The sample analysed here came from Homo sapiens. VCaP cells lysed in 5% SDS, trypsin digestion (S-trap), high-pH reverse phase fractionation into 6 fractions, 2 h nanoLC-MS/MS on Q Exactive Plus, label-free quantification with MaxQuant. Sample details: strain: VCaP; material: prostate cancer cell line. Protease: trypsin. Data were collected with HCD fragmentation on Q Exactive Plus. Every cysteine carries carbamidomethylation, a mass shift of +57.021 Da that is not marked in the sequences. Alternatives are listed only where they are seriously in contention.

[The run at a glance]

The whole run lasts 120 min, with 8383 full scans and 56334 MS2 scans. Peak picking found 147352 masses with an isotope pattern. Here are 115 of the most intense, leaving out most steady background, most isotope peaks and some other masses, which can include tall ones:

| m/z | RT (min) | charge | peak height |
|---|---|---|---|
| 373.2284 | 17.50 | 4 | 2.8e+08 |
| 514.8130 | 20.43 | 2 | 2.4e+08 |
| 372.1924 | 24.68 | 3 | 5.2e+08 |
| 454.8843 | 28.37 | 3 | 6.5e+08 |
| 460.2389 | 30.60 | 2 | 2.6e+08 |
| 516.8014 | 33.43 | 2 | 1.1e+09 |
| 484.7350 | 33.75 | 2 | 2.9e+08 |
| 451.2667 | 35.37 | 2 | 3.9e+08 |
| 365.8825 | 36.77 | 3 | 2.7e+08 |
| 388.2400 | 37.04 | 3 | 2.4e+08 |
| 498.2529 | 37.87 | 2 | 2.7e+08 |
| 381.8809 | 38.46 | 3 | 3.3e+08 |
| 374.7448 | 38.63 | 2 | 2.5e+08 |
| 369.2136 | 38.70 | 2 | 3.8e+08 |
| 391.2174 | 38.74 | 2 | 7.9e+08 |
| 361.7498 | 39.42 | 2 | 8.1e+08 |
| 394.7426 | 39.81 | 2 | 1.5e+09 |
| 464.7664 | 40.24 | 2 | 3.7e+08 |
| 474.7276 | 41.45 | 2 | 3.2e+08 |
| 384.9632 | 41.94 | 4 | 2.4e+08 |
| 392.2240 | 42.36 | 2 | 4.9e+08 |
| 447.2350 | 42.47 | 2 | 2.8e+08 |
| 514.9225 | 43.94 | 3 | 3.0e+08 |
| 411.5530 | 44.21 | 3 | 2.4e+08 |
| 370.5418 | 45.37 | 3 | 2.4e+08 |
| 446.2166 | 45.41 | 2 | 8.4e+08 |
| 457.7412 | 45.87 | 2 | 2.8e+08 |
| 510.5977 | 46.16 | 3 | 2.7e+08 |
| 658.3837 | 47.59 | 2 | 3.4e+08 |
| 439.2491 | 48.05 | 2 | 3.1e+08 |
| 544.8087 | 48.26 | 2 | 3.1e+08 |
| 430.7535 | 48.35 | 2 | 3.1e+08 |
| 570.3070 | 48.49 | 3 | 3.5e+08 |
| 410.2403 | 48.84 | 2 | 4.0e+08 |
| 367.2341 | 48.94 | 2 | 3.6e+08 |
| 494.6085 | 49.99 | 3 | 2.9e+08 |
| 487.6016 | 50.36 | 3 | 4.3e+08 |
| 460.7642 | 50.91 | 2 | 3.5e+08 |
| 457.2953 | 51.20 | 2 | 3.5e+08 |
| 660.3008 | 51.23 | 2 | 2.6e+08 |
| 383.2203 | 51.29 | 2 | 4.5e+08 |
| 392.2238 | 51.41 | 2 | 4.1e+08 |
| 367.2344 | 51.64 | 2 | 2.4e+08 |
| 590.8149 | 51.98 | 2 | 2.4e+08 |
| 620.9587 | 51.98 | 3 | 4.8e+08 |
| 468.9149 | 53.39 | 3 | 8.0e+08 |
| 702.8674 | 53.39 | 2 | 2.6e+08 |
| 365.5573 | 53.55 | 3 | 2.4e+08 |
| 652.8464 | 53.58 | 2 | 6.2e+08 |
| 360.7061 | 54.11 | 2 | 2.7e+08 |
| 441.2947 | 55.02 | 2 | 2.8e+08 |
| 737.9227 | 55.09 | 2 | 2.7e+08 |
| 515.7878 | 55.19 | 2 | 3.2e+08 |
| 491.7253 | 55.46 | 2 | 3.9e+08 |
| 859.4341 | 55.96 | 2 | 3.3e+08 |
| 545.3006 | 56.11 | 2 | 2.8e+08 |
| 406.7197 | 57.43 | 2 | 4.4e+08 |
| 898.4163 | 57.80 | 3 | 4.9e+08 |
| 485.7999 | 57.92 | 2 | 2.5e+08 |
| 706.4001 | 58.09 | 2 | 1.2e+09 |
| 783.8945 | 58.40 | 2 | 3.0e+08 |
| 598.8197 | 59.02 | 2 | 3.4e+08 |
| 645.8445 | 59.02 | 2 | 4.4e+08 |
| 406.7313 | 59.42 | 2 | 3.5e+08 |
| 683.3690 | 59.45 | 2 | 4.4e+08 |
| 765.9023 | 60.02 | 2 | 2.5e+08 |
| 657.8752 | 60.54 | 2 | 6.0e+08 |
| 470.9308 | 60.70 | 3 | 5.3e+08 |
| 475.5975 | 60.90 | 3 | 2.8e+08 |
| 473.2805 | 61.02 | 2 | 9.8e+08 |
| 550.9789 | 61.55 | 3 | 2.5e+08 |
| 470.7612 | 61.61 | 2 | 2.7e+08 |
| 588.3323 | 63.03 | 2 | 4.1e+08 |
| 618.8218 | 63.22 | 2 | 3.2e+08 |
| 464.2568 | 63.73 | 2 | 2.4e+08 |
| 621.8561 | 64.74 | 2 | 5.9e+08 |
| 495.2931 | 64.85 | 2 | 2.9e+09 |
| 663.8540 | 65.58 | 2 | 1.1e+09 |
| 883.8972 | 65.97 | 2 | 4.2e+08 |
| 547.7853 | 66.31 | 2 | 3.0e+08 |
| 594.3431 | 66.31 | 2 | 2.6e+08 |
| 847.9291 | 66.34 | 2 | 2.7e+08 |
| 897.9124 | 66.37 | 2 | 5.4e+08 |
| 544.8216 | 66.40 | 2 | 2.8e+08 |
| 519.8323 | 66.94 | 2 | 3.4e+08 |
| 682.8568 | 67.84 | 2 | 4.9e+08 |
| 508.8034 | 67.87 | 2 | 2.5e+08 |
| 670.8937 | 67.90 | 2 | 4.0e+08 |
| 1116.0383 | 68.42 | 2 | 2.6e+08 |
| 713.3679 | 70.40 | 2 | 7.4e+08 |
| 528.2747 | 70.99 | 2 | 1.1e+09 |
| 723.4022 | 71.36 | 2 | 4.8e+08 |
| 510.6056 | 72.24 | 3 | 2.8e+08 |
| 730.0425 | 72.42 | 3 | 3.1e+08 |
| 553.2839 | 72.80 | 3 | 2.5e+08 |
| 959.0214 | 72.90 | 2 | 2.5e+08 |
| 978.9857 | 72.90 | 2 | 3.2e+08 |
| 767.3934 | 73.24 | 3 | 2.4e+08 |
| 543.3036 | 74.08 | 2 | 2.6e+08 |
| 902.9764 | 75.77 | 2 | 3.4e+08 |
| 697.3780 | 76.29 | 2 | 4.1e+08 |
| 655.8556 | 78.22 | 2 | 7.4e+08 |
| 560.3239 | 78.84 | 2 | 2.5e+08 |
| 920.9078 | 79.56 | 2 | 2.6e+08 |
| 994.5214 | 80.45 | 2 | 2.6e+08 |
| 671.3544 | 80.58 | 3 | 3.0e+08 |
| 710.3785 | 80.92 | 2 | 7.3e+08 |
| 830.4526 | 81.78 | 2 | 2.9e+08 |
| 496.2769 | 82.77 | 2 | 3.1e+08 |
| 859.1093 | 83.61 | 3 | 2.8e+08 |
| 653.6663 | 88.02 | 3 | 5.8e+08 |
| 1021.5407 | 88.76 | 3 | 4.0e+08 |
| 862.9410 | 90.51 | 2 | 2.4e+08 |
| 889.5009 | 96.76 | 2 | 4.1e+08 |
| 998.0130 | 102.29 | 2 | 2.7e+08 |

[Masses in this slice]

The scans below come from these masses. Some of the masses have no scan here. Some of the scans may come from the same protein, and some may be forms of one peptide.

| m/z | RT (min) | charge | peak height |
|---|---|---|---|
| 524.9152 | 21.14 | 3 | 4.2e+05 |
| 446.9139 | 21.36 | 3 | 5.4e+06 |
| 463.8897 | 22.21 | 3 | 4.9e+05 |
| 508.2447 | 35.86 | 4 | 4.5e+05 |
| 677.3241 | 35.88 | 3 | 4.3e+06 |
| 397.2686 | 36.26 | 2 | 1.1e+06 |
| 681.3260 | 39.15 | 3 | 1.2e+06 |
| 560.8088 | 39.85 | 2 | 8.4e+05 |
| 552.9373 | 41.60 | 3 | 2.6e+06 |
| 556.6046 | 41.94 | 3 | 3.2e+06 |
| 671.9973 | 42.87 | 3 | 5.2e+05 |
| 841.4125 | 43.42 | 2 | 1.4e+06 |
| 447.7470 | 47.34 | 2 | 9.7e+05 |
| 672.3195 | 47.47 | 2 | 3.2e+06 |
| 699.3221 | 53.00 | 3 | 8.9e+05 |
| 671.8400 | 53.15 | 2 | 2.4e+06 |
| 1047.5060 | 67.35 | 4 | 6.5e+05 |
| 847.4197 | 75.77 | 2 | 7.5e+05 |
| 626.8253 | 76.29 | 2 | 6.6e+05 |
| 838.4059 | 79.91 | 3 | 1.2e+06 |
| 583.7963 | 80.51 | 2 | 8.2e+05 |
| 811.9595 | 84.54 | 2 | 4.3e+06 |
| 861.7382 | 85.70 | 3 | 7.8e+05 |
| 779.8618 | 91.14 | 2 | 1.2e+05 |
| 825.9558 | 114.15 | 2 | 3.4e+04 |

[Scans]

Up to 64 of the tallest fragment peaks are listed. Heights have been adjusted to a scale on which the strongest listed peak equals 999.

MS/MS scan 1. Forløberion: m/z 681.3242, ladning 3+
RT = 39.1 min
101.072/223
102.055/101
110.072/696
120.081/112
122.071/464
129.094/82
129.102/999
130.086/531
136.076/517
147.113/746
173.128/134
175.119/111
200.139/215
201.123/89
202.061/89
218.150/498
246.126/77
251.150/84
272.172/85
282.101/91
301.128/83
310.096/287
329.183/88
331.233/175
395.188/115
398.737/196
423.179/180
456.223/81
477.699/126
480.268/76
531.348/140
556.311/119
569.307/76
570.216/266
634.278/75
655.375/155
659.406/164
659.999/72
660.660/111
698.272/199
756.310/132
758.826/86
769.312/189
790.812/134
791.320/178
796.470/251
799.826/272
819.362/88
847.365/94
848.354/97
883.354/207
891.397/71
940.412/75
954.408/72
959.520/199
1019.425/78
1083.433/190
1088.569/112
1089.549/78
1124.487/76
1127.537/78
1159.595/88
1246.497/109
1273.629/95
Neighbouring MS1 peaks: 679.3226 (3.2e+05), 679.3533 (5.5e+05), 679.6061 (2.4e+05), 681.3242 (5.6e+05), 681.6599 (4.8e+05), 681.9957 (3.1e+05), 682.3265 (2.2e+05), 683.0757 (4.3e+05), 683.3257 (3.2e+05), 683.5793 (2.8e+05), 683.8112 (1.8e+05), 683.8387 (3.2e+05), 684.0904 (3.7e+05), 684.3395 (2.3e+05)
Proposed peptide: (+27.99)-HCIMQANAEYHQSILAK
Estimated probability: 0.75
From: Programmed cell death 6-interacting protein (PDCD6IP, Q8WUM4), if the peptide is right
Assigned peaks: y1 at 147.113, y2 at 218.150, y3 at 331.233, y5 at 531.348, y6 at 659.406, y7 at 796.470, y7^2+ at 398.737, y8 at 959.520, y8^2+ at 480.268, y9 at 1088.569, y10 at 1159.595, b4 at 570.216, b5 at 698.272, b6 at 769.312, b7 at 883.354, b8^2+ at 477.699, b9 at 1083.433, b10 at 1246.497, b12^2+ at 756.310, b13^2+ at 799.826, y1-H2O at 129.102, y1-NH3 at 130.086, y2-H2O at 200.139, y2-NH3 at 201.123, b13-H2O^2+ at 790.812, b13-NH3^2+ at 791.320, b14-H2O^2+ at 847.365, int YH at 301.128, int QSI at 329.183, imm. Q at 101.072, imm. E at 102.055, imm. H at 110.072, imm. Y at 136.076

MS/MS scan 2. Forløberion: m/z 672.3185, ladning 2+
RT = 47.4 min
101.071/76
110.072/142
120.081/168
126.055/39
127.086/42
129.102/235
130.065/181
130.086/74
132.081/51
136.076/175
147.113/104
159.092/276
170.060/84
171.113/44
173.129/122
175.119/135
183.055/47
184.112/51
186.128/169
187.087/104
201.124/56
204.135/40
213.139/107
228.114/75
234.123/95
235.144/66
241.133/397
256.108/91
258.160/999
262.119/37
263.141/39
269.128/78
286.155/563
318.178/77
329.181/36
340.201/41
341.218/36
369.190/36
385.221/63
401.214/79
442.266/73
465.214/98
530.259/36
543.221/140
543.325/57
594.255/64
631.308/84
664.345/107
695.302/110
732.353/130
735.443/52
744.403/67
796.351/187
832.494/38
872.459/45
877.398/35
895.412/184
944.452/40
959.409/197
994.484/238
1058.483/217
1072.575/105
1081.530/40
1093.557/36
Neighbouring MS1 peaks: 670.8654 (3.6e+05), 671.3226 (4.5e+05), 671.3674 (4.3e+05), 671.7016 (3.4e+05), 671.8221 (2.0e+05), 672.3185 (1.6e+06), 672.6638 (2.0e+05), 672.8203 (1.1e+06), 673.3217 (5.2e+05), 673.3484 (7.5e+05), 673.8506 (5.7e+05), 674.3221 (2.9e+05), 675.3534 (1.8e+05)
Proposed peptide: WVVYTTEM(+15.99)NGK
Estimated probability: 0.99
From: NADH dehydrogenase [ubiquinone] 1 alpha subcomplex subunit 12 (NDUFA12, Q9UI09)
Assigned peaks: y1 at 147.113, y2 at 204.135, y3 at 318.178, y4 at 465.214, y5 at 594.255, y6 at 695.302, y7 at 796.351, y8 at 959.409, y9 at 1058.483, b2 at 286.155, b3 at 385.221, y1-H2O at 129.102, y1-NH3 at 130.086, y4-CH4SO at 401.214, y5-CH4SO at 530.259, y6-CH4SO at 631.308, y7-CH4SO at 732.353, y8-CH4SO at 895.412, y9-CH4SO at 994.484, y10-CH4SO at 1093.557, a2 at 258.160, int VY-CO at 235.144, int VY at 263.141, imm. Y at 136.076, imm. W at 159.092

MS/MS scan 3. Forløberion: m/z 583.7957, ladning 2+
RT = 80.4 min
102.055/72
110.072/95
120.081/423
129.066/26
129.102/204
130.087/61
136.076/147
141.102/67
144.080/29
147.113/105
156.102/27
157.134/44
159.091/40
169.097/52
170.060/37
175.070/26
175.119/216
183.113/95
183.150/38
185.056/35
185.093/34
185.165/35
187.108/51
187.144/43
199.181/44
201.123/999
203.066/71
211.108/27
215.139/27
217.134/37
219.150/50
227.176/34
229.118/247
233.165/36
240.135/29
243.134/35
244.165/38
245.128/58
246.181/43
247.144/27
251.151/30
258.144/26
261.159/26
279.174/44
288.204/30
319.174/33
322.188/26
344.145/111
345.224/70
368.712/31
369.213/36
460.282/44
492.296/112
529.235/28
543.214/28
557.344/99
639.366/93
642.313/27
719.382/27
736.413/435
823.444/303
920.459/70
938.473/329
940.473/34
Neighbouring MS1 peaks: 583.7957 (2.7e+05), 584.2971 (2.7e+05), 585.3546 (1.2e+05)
Proposed peptide: DLDSPFFGIR
Estimated probability: 0.99
From: Endosome-associated-trafficking regulator 1 (ENTR1, Q96C92)
Assigned peaks: y1 at 175.119, y2 at 288.204, y3 at 345.224, y4 at 492.296, y5 at 639.366, y6 at 736.413, y6^2+ at 368.712, y7 at 823.444, y8 at 938.473, b2 at 229.118, b3 at 344.145, y6-NH3 at 719.382, y8-H2O at 920.459, b2-H2O at 211.108, a2 at 201.123, int DS-CO at 175.070, int DS-H2O at 185.056, int SP at 185.093, int DS at 203.066, int PF-CO at 217.134, int PF at 245.128, imm. F at 120.081

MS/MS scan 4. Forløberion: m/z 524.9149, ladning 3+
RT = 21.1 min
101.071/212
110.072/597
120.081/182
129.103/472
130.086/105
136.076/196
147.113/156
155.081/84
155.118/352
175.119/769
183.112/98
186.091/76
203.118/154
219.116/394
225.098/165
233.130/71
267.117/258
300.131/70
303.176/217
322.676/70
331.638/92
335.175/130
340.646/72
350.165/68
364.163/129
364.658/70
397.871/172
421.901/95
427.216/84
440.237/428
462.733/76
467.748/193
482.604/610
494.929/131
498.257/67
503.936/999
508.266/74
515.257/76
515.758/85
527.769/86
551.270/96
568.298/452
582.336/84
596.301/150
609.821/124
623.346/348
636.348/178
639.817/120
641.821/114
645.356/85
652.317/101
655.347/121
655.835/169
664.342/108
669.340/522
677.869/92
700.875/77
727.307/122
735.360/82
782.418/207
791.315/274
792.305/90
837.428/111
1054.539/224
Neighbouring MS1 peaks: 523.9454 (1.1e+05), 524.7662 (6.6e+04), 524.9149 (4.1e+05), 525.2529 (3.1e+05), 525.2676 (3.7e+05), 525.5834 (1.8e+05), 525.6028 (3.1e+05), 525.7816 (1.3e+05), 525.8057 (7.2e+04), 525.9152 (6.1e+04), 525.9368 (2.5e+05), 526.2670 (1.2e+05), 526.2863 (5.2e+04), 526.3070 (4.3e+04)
Proposed peptide: M(+15.99)FSHGSQLTQHQR
Estimated probability: 0.99
From: Zinc finger protein 420 (ZNF420, Q8TAQ5)
Assigned peaks: y1 at 175.119, y2 at 303.176, y3 at 440.237, y4 at 568.298, y5 at 669.340, y5^2+ at 335.175, y6 at 782.418, y9 at 1054.539, y9^2+ at 527.769, y10^2+ at 596.301, y10^3+ at 397.871, y11^2+ at 639.817, b7 at 791.315, y4-NH3 at 551.270, y5-NH3 at 652.317, a2 at 267.117, imm. Q at 101.071, imm. H at 110.072, imm. F at 120.081

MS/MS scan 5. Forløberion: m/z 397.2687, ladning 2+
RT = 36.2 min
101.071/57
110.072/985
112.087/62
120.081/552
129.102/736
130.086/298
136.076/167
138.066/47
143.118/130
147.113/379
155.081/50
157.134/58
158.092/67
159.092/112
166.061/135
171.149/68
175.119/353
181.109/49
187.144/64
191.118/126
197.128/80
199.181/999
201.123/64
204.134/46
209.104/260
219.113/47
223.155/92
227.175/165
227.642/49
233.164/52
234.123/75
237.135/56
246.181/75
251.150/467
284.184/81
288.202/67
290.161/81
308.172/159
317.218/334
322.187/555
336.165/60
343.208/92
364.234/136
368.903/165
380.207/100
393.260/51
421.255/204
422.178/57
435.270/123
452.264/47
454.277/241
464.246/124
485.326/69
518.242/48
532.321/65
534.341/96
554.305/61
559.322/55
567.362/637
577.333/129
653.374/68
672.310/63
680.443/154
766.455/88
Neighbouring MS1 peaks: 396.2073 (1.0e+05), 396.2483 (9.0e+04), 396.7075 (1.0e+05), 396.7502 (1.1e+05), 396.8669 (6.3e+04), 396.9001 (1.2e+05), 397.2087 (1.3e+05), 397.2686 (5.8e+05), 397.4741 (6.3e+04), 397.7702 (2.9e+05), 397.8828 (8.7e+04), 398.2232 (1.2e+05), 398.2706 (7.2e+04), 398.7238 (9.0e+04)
Proposed peptide: LILHAVK
Estimated probability: 0.95
From: Obscurin-like protein 1 (OBSL1, O75147)
Assigned peaks: y1 at 147.113, y2 at 246.181, y3 at 317.218, y4 at 454.277, y4^2+ at 227.642, y5 at 567.362, y5^2+ at 284.184, y6 at 680.443, b2 at 227.175, y1-H2O at 129.102, y1-NH3 at 130.086, a2 at 199.181, int HAV at 308.172, int LHA at 322.187, int ILH at 364.234, int LHAV at 421.255, int ILHA at 435.270, imm. H at 110.072

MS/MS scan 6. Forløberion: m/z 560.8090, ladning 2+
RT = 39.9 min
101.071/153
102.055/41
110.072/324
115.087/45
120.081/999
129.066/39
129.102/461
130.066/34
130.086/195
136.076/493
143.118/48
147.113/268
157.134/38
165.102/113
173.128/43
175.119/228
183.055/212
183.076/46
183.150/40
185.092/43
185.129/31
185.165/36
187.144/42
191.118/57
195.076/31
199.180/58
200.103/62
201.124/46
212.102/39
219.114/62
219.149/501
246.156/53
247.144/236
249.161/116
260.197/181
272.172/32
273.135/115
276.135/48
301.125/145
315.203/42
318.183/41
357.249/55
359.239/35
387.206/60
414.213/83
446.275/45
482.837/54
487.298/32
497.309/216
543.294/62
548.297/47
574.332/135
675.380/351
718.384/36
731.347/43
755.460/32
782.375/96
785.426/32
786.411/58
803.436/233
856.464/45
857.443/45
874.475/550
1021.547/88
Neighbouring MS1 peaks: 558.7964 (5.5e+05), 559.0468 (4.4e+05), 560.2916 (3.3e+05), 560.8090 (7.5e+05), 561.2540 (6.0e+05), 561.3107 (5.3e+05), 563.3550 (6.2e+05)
Proposed peptide: VFAQTSQLAR
Estimated probability: 0.99
From: Zinc finger protein 160 (ZNF160, Q9HCG1)
Assigned peaks: y1 at 175.119, y2 at 246.156, y3 at 359.239, y4 at 487.298, y5 at 574.332, y6 at 675.380, y7 at 803.436, y8 at 874.475, y9 at 1021.547, b2 at 247.144, b3 at 318.183, y7-H2O at 785.426, y7-NH3 at 786.411, y8-H2O at 856.464, b8-H2O at 857.443, a2 at 219.149, int LA-CO at 157.134, int LA at 185.129, int FA-CO at 191.118, int AQ at 200.103, int FA at 219.114, imm. Q at 101.071, imm. F at 120.081

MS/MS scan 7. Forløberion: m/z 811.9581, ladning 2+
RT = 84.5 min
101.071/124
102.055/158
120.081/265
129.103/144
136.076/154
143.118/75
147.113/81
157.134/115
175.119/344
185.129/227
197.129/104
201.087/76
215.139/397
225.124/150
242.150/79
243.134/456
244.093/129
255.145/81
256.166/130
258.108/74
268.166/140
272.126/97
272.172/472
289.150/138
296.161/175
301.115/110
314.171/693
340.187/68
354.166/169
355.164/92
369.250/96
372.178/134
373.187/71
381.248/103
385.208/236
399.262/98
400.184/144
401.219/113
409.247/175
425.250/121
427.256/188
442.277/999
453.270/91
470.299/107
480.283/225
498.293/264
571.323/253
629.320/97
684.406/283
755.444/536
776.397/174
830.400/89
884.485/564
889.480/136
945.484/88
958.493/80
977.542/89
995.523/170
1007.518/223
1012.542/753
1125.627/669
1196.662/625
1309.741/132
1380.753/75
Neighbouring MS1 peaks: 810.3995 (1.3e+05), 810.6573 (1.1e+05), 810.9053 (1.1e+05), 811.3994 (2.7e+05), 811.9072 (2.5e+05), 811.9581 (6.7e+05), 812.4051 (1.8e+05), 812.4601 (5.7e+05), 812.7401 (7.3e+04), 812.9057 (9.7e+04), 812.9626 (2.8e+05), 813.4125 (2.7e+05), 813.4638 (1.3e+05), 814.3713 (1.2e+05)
Proposed peptide: ELALALQEALEPAVR
Estimated probability: 0.99
From: Exosome complex component MTR3 (EXOSC6, Q5RKV6)
Assigned peaks: y1 at 175.119, y4 at 442.277, y5 at 571.323, y6 at 684.406, y7 at 755.444, y8 at 884.485, y9 at 1012.542, y10 at 1125.627, y11 at 1196.662, y12 at 1309.741, b2 at 243.134, b3 at 314.171, b4 at 427.256, b5 at 498.293, y4-NH3 at 425.250, y9-NH3 at 995.523, b2-H2O at 225.124, b3-H2O at 296.161, b4-H2O at 409.247, b5-H2O at 480.283, a1 at 102.055, a2 at 215.139, a4 at 399.262, a5 at 470.299, int LA-CO at 157.134, int LA at 185.129, int EA at 201.087, int LQ at 242.150, int ALA at 256.166, int QE at 258.108, int PAV at 268.166, int LEP at 340.187, int LALA at 369.250, imm. Q at 101.071

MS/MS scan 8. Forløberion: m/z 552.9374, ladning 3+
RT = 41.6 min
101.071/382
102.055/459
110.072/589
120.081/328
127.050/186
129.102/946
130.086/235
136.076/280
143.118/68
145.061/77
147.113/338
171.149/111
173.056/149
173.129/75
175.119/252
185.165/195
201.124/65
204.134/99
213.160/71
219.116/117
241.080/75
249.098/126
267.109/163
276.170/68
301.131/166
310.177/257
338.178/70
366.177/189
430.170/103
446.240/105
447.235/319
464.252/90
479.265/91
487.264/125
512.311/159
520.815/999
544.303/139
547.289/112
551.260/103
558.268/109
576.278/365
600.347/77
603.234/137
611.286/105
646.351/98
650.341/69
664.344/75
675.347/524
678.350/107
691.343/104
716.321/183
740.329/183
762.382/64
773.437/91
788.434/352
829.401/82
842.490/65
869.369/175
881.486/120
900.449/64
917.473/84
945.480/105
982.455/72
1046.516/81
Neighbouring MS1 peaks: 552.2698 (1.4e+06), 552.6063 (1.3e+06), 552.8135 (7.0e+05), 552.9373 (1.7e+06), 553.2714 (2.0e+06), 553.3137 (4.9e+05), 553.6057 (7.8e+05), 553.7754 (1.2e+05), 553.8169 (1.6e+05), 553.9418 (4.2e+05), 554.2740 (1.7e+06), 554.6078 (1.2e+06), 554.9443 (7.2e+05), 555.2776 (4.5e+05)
Proposed peptide: KFSTM(+15.99)EELVEHYK
Estimated probability: 0.99
From: SH2/SH3 adapter protein NCK1 (NCK1, P16333)
Assigned peaks: y1 at 147.113, y2 at 310.177, y3 at 447.235, y4 at 576.278, y5 at 675.347, y5^2+ at 338.178, y6 at 788.434, y7 at 917.473, y8 at 1046.516, b2 at 276.170, b4 at 464.252, b5 at 611.286, b6 at 740.329, b7 at 869.369, b8 at 982.455, y1-H2O at 129.102, y1-NH3 at 130.086, y4-H2O at 558.268, y7-NH3 at 900.449, b4-H2O at 446.240, b5-CH4SO at 547.289, int LV-CO at 185.165, int LV at 213.160, int EH-H2O at 249.098, int EH at 267.109, int HY at 301.131, int VEH at 366.177, int EHY at 430.170, int LVEH at 479.265, imm. E at 102.055, imm. H at 110.072, imm. F at 120.081, imm. Y at 136.076

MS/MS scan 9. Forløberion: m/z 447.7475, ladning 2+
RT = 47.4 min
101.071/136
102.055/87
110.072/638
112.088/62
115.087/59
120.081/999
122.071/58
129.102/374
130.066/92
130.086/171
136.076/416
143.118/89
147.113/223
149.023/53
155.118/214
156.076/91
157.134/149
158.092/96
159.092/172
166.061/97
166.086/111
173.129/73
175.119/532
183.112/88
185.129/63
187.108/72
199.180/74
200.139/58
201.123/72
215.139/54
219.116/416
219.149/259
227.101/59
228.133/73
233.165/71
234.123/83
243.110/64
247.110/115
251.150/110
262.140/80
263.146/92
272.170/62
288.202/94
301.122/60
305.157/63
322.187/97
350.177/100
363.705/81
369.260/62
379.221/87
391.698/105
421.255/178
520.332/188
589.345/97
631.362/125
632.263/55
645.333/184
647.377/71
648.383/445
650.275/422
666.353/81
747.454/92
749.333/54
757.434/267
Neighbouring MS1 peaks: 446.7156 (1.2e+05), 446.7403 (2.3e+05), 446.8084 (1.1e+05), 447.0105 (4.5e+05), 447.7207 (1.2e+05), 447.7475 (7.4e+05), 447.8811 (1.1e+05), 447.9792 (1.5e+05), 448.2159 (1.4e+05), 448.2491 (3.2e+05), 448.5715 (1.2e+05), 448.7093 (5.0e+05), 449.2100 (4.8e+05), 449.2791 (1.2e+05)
Proposed peptide: M(+15.99)VQVVFR
Estimated probability: 0.99
From: Lysophosphatidic acid phosphatase type 6 (ACP6, Q9NPH0)
Assigned peaks: y1 at 175.119, y2 at 322.187, y3 at 421.255, y4 at 520.332, y5 at 648.383, y6 at 747.454, b2 at 247.110, y1-NH3 at 158.092, y2-NH3 at 305.157, y5-NH3 at 631.362, b2-CH4SO at 183.112, a2 at 219.116, imm. Q at 101.071, imm. R-NH3 at 112.088, imm. F at 120.081

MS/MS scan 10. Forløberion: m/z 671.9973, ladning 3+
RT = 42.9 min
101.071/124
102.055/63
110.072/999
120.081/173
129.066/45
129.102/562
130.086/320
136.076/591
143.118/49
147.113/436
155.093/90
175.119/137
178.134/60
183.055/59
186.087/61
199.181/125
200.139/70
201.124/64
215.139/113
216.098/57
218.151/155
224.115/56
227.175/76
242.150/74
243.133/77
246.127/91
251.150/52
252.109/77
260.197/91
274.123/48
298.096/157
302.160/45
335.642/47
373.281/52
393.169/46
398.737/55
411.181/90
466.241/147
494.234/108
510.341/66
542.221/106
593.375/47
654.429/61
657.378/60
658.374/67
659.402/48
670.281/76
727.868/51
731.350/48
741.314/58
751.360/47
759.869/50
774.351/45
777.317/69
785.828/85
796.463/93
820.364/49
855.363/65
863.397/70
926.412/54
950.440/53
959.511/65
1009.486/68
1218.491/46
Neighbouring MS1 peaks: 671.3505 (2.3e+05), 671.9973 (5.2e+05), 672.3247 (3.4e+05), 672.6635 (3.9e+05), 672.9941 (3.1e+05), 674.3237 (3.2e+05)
Proposed peptide: HCIMQANAEYHQSILAK
Estimated probability: 0.90
From: Programmed cell death 6-interacting protein (PDCD6IP, Q8WUM4)
Assigned peaks: y1 at 147.113, y2 at 218.151, y6 at 659.402, y7 at 796.463, y7^2+ at 398.737, b2 at 298.096, b3 at 411.181, b4 at 542.221, b5 at 670.281, b5^2+ at 335.642, b6 at 741.314, b7 at 855.363, b8 at 926.412, b10 at 1218.491, b13^2+ at 785.828, y1-H2O at 129.102, y1-NH3 at 130.086, y2-H2O at 200.139, y2-NH3 at 201.124, y13-H2O^2+ at 727.868, b3-H2O at 393.169, b13-NH3^2+ at 777.317, int AN at 186.087, int IL-CO at 199.181, int QS at 216.098, int IL at 227.175, int CI-CO at 246.127, int CI at 274.123, int HQSI at 466.241, imm. Q at 101.071, imm. E at 102.055, imm. H at 110.072, imm. Y at 136.076

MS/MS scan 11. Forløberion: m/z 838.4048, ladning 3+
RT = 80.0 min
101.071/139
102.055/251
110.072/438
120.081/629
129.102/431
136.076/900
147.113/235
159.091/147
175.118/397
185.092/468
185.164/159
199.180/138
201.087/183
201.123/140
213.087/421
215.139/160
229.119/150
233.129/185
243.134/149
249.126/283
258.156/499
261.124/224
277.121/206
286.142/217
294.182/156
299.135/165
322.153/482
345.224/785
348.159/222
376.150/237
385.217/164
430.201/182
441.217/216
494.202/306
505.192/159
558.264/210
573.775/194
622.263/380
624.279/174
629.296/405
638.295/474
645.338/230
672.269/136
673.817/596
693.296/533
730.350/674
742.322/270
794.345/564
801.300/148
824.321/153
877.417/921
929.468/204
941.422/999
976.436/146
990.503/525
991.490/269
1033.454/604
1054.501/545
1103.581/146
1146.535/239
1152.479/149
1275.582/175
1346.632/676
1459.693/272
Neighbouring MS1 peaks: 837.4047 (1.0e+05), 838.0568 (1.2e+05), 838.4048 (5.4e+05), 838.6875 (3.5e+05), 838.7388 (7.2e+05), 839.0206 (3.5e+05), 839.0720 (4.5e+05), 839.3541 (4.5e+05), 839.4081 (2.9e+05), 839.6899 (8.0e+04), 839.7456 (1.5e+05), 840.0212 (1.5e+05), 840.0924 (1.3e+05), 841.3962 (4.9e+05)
Proposed peptide: ERVPYTDDGLEAIIFTAQGDM(+15.99)R
Estimated probability: 0.99
From: Replication factor C subunit 2 (RFC2, P35250)
Assigned peaks: y1 at 175.118, y2 at 322.153, y4 at 494.202, y5 at 622.263, y6 at 693.296, y7 at 794.345, y8 at 941.422, y9 at 1054.501, b3 at 385.217, b5 at 645.338, b8 at 976.436, b9 at 1033.454, b10 at 1146.535, b10^2+ at 573.775, b11 at 1275.582, b11^2+ at 638.295, b12 at 1346.632, b12^2+ at 673.817, b13 at 1459.693, b13^2+ at 730.350, y4-CH4SO at 430.201, y5-CH4SO at 558.264, y8-CH4SO at 877.417, y9-CH4SO at 990.503, y10-CH4SO at 1103.581, b4-NH3^2+ at 233.129, b11-H2O^2+ at 629.296, a1 at 102.055, a2 at 258.156, int EA at 201.087, int LE-CO at 215.139, int LE at 243.134, int PY at 261.124, imm. Q at 101.071, imm. F at 120.081, imm. Y at 136.076

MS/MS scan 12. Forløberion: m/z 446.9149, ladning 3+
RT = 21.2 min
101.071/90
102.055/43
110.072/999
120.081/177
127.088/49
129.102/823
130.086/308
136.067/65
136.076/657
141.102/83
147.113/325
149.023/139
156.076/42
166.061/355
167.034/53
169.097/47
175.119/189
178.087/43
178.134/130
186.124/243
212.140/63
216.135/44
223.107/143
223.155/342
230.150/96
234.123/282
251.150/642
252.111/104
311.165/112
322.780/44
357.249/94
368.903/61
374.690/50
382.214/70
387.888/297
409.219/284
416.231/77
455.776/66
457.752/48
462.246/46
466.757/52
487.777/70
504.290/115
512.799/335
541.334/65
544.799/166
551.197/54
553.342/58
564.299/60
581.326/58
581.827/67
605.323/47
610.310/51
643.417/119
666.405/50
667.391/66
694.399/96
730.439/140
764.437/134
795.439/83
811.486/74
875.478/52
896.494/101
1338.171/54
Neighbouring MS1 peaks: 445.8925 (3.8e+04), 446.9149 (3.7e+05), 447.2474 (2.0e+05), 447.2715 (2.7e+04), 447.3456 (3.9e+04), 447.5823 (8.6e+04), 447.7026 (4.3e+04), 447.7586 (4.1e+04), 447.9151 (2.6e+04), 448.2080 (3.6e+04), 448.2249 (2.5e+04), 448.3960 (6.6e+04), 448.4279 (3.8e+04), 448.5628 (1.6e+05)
Proposed peptide: LHNVNRPLTM(+15.99)K
Estimated probability: 0.99
From: Endothelial transcription factor GATA-2 (GATA2, P23769)
Assigned peaks: y1 at 147.113, y7 at 875.478, y8^2+ at 487.777, y9^2+ at 544.799, y10^3+ at 409.219, b2 at 251.150, b7^2+ at 416.231, y1-H2O at 129.102, y1-NH3 at 130.086, y2-CH4SO at 230.150, y5-CH4SO at 541.334, y8-CH4SO^2+ at 455.776, y9-CH4SO^2+ at 512.799, a2 at 223.155, imm. H at 110.072

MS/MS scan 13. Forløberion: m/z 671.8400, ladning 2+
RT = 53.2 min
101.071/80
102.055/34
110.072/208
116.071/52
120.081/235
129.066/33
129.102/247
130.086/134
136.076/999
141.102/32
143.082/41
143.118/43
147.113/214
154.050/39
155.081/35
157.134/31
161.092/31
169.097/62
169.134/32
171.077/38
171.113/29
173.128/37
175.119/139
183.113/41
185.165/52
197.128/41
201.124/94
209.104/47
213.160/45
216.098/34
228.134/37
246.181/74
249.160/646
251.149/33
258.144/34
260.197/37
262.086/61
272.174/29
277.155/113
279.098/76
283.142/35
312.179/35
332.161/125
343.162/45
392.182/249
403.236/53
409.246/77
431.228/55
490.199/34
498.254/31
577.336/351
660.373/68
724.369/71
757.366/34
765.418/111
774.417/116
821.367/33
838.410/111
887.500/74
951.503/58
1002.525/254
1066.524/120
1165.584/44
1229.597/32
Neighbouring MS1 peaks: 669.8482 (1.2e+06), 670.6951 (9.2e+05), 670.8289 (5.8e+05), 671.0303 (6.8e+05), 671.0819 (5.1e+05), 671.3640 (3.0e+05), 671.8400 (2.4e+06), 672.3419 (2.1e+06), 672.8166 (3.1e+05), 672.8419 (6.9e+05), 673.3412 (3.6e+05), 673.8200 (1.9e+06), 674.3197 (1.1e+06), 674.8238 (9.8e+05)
Proposed peptide: LYDLNM(+15.99)PAYVK
Estimated probability: 0.99
From: SH2/SH3 adapter protein NCK1 (NCK1, P16333)
Assigned peaks: y1 at 147.113, y2 at 246.181, y3 at 409.246, y5 at 577.336, y6 at 724.369, y7 at 838.410, y8 at 951.503, y9 at 1066.524, y10 at 1229.597, b2 at 277.155, b3 at 392.182, y1-H2O at 129.102, y1-NH3 at 130.086, y6-CH4SO at 660.373, y7-CH4SO at 774.417, y8-CH4SO at 887.500, y9-CH4SO at 1002.525, y10-CH4SO at 1165.584, a2 at 249.160, int PA-CO at 141.102, int PA at 169.097, int LN at 228.134, int NM(+15.99) at 262.086, int YD at 279.098, int PAY at 332.161, int DLN at 343.162, int PAYV at 431.228, int DLNM(+15.99) at 490.199, imm. Y at 136.076

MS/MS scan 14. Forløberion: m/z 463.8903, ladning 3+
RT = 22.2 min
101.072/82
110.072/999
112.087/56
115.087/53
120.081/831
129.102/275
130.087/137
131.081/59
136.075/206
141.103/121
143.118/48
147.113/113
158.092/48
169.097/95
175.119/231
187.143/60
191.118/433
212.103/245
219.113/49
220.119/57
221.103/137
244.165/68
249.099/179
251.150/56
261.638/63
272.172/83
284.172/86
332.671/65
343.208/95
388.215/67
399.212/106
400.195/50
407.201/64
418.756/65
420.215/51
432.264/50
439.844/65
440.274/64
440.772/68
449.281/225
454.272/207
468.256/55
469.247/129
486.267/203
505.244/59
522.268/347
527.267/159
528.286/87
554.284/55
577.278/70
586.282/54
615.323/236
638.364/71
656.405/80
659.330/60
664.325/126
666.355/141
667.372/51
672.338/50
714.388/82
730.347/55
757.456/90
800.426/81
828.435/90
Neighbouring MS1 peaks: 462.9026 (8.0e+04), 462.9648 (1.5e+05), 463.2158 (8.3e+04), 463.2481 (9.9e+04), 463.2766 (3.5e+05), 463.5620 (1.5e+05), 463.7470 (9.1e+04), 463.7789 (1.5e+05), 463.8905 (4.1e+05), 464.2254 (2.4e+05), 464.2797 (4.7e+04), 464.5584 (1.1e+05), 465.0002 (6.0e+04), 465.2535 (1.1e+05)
Proposed peptide: AFSM(+15.99)HSNLTTHK
Estimated probability: 0.80
From: Zinc finger protein 160 (ZNF160, Q9HCG1), if the peptide is right
Assigned peaks: y1 at 147.113, y2 at 284.172, y4 at 486.267, y7 at 800.426, y8^2+ at 469.247, y10^2+ at 586.282, b2 at 219.113, y1-H2O at 129.102, y1-NH3 at 130.087, y4-H2O at 468.256, y10-CH4SO^2+ at 554.284, y10-H2O^2+ at 577.278, a2 at 191.118, imm. H at 110.072, imm. F at 120.081

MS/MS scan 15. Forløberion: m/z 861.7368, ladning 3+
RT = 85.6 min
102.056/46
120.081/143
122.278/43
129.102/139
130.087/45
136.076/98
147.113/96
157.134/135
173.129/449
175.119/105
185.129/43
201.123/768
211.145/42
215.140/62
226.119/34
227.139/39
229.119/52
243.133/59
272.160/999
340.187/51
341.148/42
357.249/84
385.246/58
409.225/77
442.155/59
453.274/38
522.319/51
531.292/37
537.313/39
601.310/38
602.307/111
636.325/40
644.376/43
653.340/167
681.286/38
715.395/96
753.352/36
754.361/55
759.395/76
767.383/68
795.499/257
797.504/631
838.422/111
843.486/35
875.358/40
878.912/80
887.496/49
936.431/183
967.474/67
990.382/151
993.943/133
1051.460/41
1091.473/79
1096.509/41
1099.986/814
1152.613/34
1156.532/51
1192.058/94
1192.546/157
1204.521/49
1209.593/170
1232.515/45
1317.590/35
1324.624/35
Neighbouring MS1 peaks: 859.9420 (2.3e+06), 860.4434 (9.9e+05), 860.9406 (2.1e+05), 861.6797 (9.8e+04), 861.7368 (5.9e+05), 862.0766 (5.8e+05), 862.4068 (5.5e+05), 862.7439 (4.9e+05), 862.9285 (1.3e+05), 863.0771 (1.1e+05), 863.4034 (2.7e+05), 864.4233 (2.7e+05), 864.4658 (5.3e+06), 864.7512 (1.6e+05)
Proposed peptide: SLAIPDDDRFEDLEEANPFSFR
Estimated probability: 0.99
From: a variant or close relative of Endosome-associated-trafficking regulator 1 (ENTR1, Q96C92)
Assigned peaks: y1 at 175.119, y3 at 409.225, y5 at 653.340, y6 at 767.383, y7 at 838.422, y8 at 967.474, y9 at 1096.509, y10 at 1209.593, y11 at 1324.624, y14^2+ at 878.912, y15^2+ at 936.431, y16^2+ at 993.943, y17^2+ at 1051.460, y18^2+ at 1099.986, y19^2+ at 1156.532, y20^2+ at 1192.058, b2 at 201.123, b3 at 272.160, b4 at 385.246, y18-NH3^2+ at 1091.473, a2 at 173.129, a4 at 357.249, int LA-CO at 157.134, int LA at 185.129, int IP at 211.145, int LE-CO at 215.140, int DL at 229.119, int LE at 243.133, imm. E at 102.056, imm. F at 120.081

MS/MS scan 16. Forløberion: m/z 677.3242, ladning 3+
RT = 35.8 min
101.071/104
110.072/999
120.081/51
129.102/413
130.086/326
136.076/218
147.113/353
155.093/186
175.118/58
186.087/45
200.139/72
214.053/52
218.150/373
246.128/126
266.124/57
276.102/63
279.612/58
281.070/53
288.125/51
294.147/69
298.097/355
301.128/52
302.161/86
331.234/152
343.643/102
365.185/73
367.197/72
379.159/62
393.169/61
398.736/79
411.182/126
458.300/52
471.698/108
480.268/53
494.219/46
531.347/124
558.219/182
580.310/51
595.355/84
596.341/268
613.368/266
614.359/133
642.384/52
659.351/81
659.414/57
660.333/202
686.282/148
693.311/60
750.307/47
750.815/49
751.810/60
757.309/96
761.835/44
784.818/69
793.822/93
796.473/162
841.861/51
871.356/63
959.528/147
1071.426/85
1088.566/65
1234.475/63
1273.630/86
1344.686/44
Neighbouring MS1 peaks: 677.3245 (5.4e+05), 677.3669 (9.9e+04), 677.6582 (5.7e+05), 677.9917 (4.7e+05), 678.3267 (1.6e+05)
Relative to scan 10, the neutral mass is about 15.98 Da heavier. Recurring here: scan 10's b2, b3, y1, y2, y6, y7 and y7^2+. Shifted by that mass, divided by the ion's charge: scan 10's b5^2+ to 343.643, b6 to 757.309, b7 to 871.356, b10 to 1234.475, b13^2+ to 793.822.
Proposed peptide: HCIM(+15.99)QANAEYHQSILAK
Estimated probability: 0.99
From: Programmed cell death 6-interacting protein (PDCD6IP, Q8WUM4)
Assigned peaks: y1 at 147.113, y2 at 218.150, y3 at 331.234, y5 at 531.347, y6 at 659.414, y7 at 796.473, y7^2+ at 398.736, y8 at 959.528, y8^2+ at 480.268, y9 at 1088.566, y10^2+ at 580.310, y11 at 1273.630, y12 at 1344.686, b2 at 298.097, b3 at 411.182, b4 at 558.219, b4^2+ at 279.612, b5 at 686.282, b5^2+ at 343.643, b6 at 757.309, b6^2+ at 379.159, b7 at 871.356, b8^2+ at 471.698, b9 at 1071.426, b10 at 1234.475, b12^2+ at 750.307, b13^2+ at 793.822, y1-H2O at 129.102, y1-NH3 at 130.086, y2-H2O at 200.139, y6-NH3 at 642.384, b3-H2O at 393.169, b4-CH4SO at 494.219, b6-CH4SO at 693.311, b13-H2O^2+ at 784.818, b14-NH3^2+ at 841.861, int AN at 186.087, int HQ at 266.124, int M(+15.99)Q at 276.102, int YH at 301.128, imm. Q at 101.071, imm. H at 110.072, imm. Y at 136.076, b12^2+ isotope at 750.815

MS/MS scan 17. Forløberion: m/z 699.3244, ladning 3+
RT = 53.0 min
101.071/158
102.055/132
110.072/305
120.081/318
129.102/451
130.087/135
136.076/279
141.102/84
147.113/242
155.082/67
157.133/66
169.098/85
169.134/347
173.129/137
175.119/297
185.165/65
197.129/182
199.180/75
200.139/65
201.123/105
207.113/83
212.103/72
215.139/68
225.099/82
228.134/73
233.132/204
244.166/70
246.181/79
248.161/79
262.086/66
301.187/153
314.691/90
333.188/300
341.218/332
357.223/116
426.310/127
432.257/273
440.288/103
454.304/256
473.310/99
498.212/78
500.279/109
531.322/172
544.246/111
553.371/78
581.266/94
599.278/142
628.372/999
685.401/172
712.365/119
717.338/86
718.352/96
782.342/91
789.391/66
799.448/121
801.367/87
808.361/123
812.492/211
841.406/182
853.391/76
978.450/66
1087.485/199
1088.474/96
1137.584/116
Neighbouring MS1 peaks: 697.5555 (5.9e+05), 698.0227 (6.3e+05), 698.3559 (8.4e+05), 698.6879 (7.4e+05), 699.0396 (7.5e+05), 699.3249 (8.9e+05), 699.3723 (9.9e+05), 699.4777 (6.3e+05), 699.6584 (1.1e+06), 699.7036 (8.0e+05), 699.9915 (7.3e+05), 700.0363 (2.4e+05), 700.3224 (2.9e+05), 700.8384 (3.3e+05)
Proposed peptide: SHSSSILEVDSTASM(+15.99)GGWTK
Estimated probability: 0.90
From: Ubiquitin carboxyl-terminal hydrolase 54 (USP54, Q70EL1)
Assigned peaks: y1 at 147.113, y2 at 248.161, y7 at 782.342, y8 at 853.391, b2 at 225.099, b6 at 599.278, b7 at 712.365, b8 at 841.406, y1-H2O at 129.102, y1-NH3 at 130.087, y7-CH4SO at 718.352, y8-CH4SO at 789.391, b6-H2O at 581.266, imm. E at 102.055, imm. H at 110.072
Probably co-isolated: SLRPEM(+15.99)ENNPVLAPPSLSK (3+), giving b2 at 201.123, b3 at 357.223, y6 at 628.372, y8 at 812.492, b9 at 1087.485

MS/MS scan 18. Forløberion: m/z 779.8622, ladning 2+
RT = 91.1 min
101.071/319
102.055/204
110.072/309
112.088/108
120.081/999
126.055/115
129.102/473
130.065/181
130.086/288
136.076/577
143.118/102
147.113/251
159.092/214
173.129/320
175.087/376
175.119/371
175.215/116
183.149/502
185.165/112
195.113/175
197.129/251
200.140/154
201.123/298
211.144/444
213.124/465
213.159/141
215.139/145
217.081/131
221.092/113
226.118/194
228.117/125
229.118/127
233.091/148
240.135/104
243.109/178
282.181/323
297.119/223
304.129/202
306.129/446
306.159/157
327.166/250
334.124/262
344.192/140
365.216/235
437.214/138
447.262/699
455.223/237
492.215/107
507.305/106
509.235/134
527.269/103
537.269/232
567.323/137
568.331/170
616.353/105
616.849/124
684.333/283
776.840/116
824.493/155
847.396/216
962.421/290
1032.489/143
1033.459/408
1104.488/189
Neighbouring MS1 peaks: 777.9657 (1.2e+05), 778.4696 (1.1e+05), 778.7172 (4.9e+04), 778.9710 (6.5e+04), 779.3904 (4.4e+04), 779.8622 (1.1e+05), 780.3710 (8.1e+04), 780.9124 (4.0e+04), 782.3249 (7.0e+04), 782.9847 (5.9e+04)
Proposed peptide: (+27.99)-LANQAADYFGDAFK
Estimated probability: 0.80
From: Programmed cell death 6-interacting protein (PDCD6IP, Q8WUM4), if the peptide is right
Assigned peaks: y1 at 147.113, y3 at 365.216, y5 at 537.269, y6 at 684.333, y7 at 847.396, y8 at 962.421, y9 at 1033.459, y10 at 1104.488, b2 at 213.124, b3 at 327.166, b4 at 455.223, y1-H2O at 129.102, y1-NH3 at 130.086, b2-H2O at 195.113, b4-H2O at 437.214, b5-NH3 at 509.235, imm. Q at 101.071, imm. F at 120.081, imm. Y at 136.076

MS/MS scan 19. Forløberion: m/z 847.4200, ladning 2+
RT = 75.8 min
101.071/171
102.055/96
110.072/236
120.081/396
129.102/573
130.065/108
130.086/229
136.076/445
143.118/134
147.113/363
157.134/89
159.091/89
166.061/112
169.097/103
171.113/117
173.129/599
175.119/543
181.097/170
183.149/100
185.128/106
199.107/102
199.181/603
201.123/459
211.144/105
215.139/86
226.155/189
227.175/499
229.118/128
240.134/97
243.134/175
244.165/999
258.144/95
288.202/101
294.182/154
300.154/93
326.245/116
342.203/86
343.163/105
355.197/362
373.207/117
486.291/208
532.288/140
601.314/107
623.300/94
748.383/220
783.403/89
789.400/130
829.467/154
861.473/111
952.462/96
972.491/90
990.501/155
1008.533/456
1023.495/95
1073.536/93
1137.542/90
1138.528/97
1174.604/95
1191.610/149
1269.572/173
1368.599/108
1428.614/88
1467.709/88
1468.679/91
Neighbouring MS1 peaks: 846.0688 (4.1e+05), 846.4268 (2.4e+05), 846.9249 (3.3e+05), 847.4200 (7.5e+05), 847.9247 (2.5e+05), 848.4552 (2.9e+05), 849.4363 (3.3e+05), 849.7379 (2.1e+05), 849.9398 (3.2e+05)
Proposed peptide: LLDNTM(+15.99)EIFDIEPK
Estimated probability: 0.99
From: FERM, ARHGEF and pleckstrin domain-containing protein 2 (FARP2, O94887)
Assigned peaks: y1 at 147.113, y2 at 244.165, y3 at 373.207, y4 at 486.291, y5 at 601.314, y6 at 748.383, y7 at 861.473, y8 at 990.501, y9 at 1137.542, b2 at 227.175, b3 at 342.203, y1-H2O at 129.102, y1-NH3 at 130.086, y2-H2O at 226.155, y3-H2O at 355.197, y8-H2O at 972.491, y10-CH4SO at 1174.604, a2 at 199.181, int LDN at 343.163, imm. E at 102.055, imm. F at 120.081

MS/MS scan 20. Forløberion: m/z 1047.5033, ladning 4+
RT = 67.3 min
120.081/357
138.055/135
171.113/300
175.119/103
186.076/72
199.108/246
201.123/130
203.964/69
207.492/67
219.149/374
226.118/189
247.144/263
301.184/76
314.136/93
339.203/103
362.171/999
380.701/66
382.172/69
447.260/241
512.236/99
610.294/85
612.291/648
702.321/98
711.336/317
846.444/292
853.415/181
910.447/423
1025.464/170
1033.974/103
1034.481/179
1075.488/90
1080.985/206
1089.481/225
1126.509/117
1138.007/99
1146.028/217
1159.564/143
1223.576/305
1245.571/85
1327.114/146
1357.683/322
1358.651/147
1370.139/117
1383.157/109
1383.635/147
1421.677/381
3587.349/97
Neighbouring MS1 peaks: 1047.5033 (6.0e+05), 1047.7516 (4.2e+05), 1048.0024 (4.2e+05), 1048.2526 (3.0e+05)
Proposed peptide: FVDIPQLGVSDKENNSAHNEQNSQIPTPTDGPSFTVM(+15.99)R isolated at M+1
Estimated probability: 0.30
Other candidates: FVDIPQLGVSDKENNSAHN(+0.98)EQNSQIPTPTDGPSFTVM(+15.99)R [0.05]; FVDIPQLGVSDKEN(+0.98)NSAHNEQNSQIPTPTDGPSFTVM(+15.99)R [0.05]; FVDIPQLGVSDKENN(+0.98)SAHNEQNSQIPTPTDGPSFTVM(+15.99)R [0.05]
From: Cordon-bleu protein-like 1 (COBLL1, Q53SF7), if the peptide is right
Assigned peaks for the leading candidate: y1 at 175.119, y7 at 853.415, y8 at 910.447, y9 at 1025.464, y10 at 1126.509, y11 at 1223.576, y11^2+ at 612.291, y13 at 1421.677, y13^2+ at 711.336, b2 at 247.144, b3 at 362.171, b25^2+ at 1383.157, y8-CH4SO at 846.444, y13-CH4SO at 1357.683, y13-H2O^2+ at 702.321, a2 at 219.149, int LG at 171.113, int PT at 199.108, int TV at 201.123, int PQ at 226.118, int PTD at 314.136, int IPQ at 339.203, int PTPTD at 512.236, imm. F at 120.081

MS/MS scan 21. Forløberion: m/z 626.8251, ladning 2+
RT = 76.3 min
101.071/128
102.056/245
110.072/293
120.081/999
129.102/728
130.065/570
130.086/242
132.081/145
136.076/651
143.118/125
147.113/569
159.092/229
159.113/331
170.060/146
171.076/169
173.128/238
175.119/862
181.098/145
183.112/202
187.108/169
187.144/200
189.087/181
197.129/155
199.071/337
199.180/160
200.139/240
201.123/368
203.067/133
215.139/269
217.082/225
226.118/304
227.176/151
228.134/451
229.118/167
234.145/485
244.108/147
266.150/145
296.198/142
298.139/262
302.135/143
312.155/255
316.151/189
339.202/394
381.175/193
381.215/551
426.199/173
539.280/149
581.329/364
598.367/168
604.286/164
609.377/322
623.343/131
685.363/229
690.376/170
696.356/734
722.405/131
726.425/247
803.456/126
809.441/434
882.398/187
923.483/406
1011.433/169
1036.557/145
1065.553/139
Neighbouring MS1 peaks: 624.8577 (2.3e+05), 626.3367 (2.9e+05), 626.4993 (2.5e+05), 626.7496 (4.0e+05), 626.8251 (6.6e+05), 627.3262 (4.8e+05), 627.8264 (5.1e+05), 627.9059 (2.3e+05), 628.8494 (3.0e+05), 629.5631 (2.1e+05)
Proposed peptide: ESLNIDSIFSK
Estimated probability: 0.99
From: Ubiquitin carboxyl-terminal hydrolase 54 (USP54, Q70EL1)
Assigned peaks: y1 at 147.113, y2 at 234.145, y3 at 381.215, y5 at 581.329, y6 at 696.356, y7 at 809.441, y8 at 923.483, b2 at 217.082, y1-H2O at 129.102, y1-NH3 at 130.086, b2-H2O at 199.071, b3-H2O at 312.155, b4-H2O at 426.199, b5-H2O at 539.280, a1 at 102.056, a2 at 189.087, int IDS-H2O at 298.139, int IDS at 316.151, imm. F at 120.081

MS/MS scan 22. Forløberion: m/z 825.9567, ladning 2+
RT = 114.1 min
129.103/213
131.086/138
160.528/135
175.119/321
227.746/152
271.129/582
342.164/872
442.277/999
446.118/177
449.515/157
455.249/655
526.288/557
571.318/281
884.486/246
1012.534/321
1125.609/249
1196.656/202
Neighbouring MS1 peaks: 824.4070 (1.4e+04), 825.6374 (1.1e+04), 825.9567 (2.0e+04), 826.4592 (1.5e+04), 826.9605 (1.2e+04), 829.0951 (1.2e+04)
Relative to scan 7, the neutral mass is about 28.00 Da heavier. Shared peaks include that scan's y1, y4, y5, y8, y9, y10 and y11. Moved by the same mass: that scan's b2 to 271.129, b3 to 342.164, b4 to 455.249, b5 to 526.288.
Proposed peptide: (+27.99)-ELALALQEALEPAVR
Estimated probability: 0.90
From: Exosome complex component MTR3 (EXOSC6, Q5RKV6)
Assigned peaks: y1 at 175.119, y4 at 442.277, y5 at 571.318, y8 at 884.486, y9 at 1012.534, y10 at 1125.609, y11 at 1196.656, b2 at 271.129, b3 at 342.164, b4 at 455.249, b5 at 526.288

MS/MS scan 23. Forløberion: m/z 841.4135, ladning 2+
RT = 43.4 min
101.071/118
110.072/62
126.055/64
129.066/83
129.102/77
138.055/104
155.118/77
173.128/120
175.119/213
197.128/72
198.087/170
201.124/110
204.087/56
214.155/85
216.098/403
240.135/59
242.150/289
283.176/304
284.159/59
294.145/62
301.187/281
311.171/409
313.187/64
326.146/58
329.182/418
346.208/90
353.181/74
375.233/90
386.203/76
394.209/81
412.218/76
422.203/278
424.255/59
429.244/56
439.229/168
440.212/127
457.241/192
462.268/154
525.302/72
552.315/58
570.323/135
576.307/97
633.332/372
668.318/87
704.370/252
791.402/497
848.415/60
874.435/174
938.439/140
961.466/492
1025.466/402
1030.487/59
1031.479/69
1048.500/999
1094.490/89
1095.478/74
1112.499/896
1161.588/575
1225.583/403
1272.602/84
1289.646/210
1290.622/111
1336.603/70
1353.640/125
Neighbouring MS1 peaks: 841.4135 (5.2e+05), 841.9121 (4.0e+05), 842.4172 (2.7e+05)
Proposed peptide: AGSLQLSSM(+15.99)SAGNSSLR
Estimated probability: 0.99
From: Cordon-bleu protein-like 1 (COBLL1, Q53SF7)
Assigned peaks: y1 at 175.119, y3 at 375.233, y4 at 462.268, y5 at 576.307, y6 at 633.332, y7 at 704.370, y8 at 791.402, y9 at 938.439, y10 at 1025.466, y11 at 1112.499, y12 at 1225.583, y13 at 1353.640, b2 at 129.066, b3 at 216.098, b4 at 329.182, b5 at 457.241, b6 at 570.323, y9-CH4SO at 874.435, y10-CH4SO at 961.466, y11-CH4SO at 1048.500, y11-H2O at 1094.490, y11-NH3 at 1095.478, y12-CH4SO at 1161.588, y13-CH4SO at 1289.646, y13-NH3 at 1336.603, y13-H2O^2+ at 668.318, b3-H2O at 198.087, b4-H2O at 311.171, b5-H2O at 439.229, b5-NH3 at 440.212, b6-H2O at 552.315, b11-H2O at 1031.479, a2 at 101.071, a4 at 301.187, a5 at 429.244, int SL-CO at 173.128, int SL at 201.124, int LQ-CO at 214.155, int LQ at 242.150, int GSLQ at 386.203

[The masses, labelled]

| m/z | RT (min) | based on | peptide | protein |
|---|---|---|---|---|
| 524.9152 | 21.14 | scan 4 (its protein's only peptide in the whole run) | M(+15.99)FSHGSQLTQHQR | ZNF420 (rests on one peptide) |
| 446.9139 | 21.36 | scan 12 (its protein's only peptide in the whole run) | LHNVNRPLTM(+15.99)K | GATA2 (rests on one peptide) |
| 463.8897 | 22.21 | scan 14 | AFSM(+15.99)HSNLTTHK (uncertain) | ZNF160, if the peptide is right |
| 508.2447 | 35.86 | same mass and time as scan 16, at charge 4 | HCIM(+15.99)QANAEYHQSILAK | PDCD6IP |
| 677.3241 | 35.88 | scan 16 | HCIM(+15.99)QANAEYHQSILAK | PDCD6IP |
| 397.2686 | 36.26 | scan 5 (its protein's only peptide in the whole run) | LILHAVK | OBSL1 (rests on one peptide) |
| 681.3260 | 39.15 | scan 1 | (+27.99)-HCIMQANAEYHQSILAK (uncertain) | PDCD6IP, if the peptide is right |
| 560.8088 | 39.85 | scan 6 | VFAQTSQLAR | ZNF160 |
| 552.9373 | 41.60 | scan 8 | KFSTM(+15.99)EELVEHYK | NCK1 |
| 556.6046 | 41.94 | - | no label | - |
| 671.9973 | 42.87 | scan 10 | HCIMQANAEYHQSILAK | PDCD6IP |
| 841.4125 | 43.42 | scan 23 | AGSLQLSSM(+15.99)SAGNSSLR | COBLL1 |
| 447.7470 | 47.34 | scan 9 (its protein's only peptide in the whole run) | M(+15.99)VQVVFR | ACP6 (rests on one peptide) |
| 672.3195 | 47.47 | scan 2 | WVVYTTEM(+15.99)NGK | NDUFA12 |
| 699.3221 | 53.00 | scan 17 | SHSSSILEVDSTASM(+15.99)GGWTK | USP54 |
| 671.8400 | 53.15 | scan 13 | LYDLNM(+15.99)PAYVK | NCK1 |
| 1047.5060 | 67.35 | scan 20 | FVDIPQLGVSDKENNSAHNEQNSQIPTPTDGPSFTVM(+15.99)R isolated at M+1 (only a guess) | COBLL1, if the peptide is right |
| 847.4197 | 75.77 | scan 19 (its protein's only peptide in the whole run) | LLDNTM(+15.99)EIFDIEPK | FARP2 (rests on one peptide) |
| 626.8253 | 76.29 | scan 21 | ESLNIDSIFSK | USP54 |
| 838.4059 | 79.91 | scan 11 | ERVPYTDDGLEAIIFTAQGDM(+15.99)R | RFC2 |
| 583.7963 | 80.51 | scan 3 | DLDSPFFGIR | ENTR1 |
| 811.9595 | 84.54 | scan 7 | ELALALQEALEPAVR | EXOSC6 |
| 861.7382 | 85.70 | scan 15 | SLAIPDDDRFEDLEEANPFSFR | a variant or close relative of ENTR1 |
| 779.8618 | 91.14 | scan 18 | (+27.99)-LANQAADYFGDAFK (uncertain) | PDCD6IP, if the peptide is right |
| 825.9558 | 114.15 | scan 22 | (+27.99)-ELALALQEALEPAVR | EXOSC6 |

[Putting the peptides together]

- Scans 3 and 15: 2 peptides of Endosome-associated-trafficking regulator 1 (ENTR1, Q96C92) or of its close relatives.
- Scans 8 and 13: 2 peptides of SH2/SH3 adapter protein NCK1 (NCK1, P16333). These scans cover residues 104-114 and 345-357 of its 377 residues.
- Scans 17 and 21: 2 peptides of Ubiquitin carboxyl-terminal hydrolase 54 (USP54, Q70EL1). These scans cover residues 581-591 and 707-726 of its 1684 residues.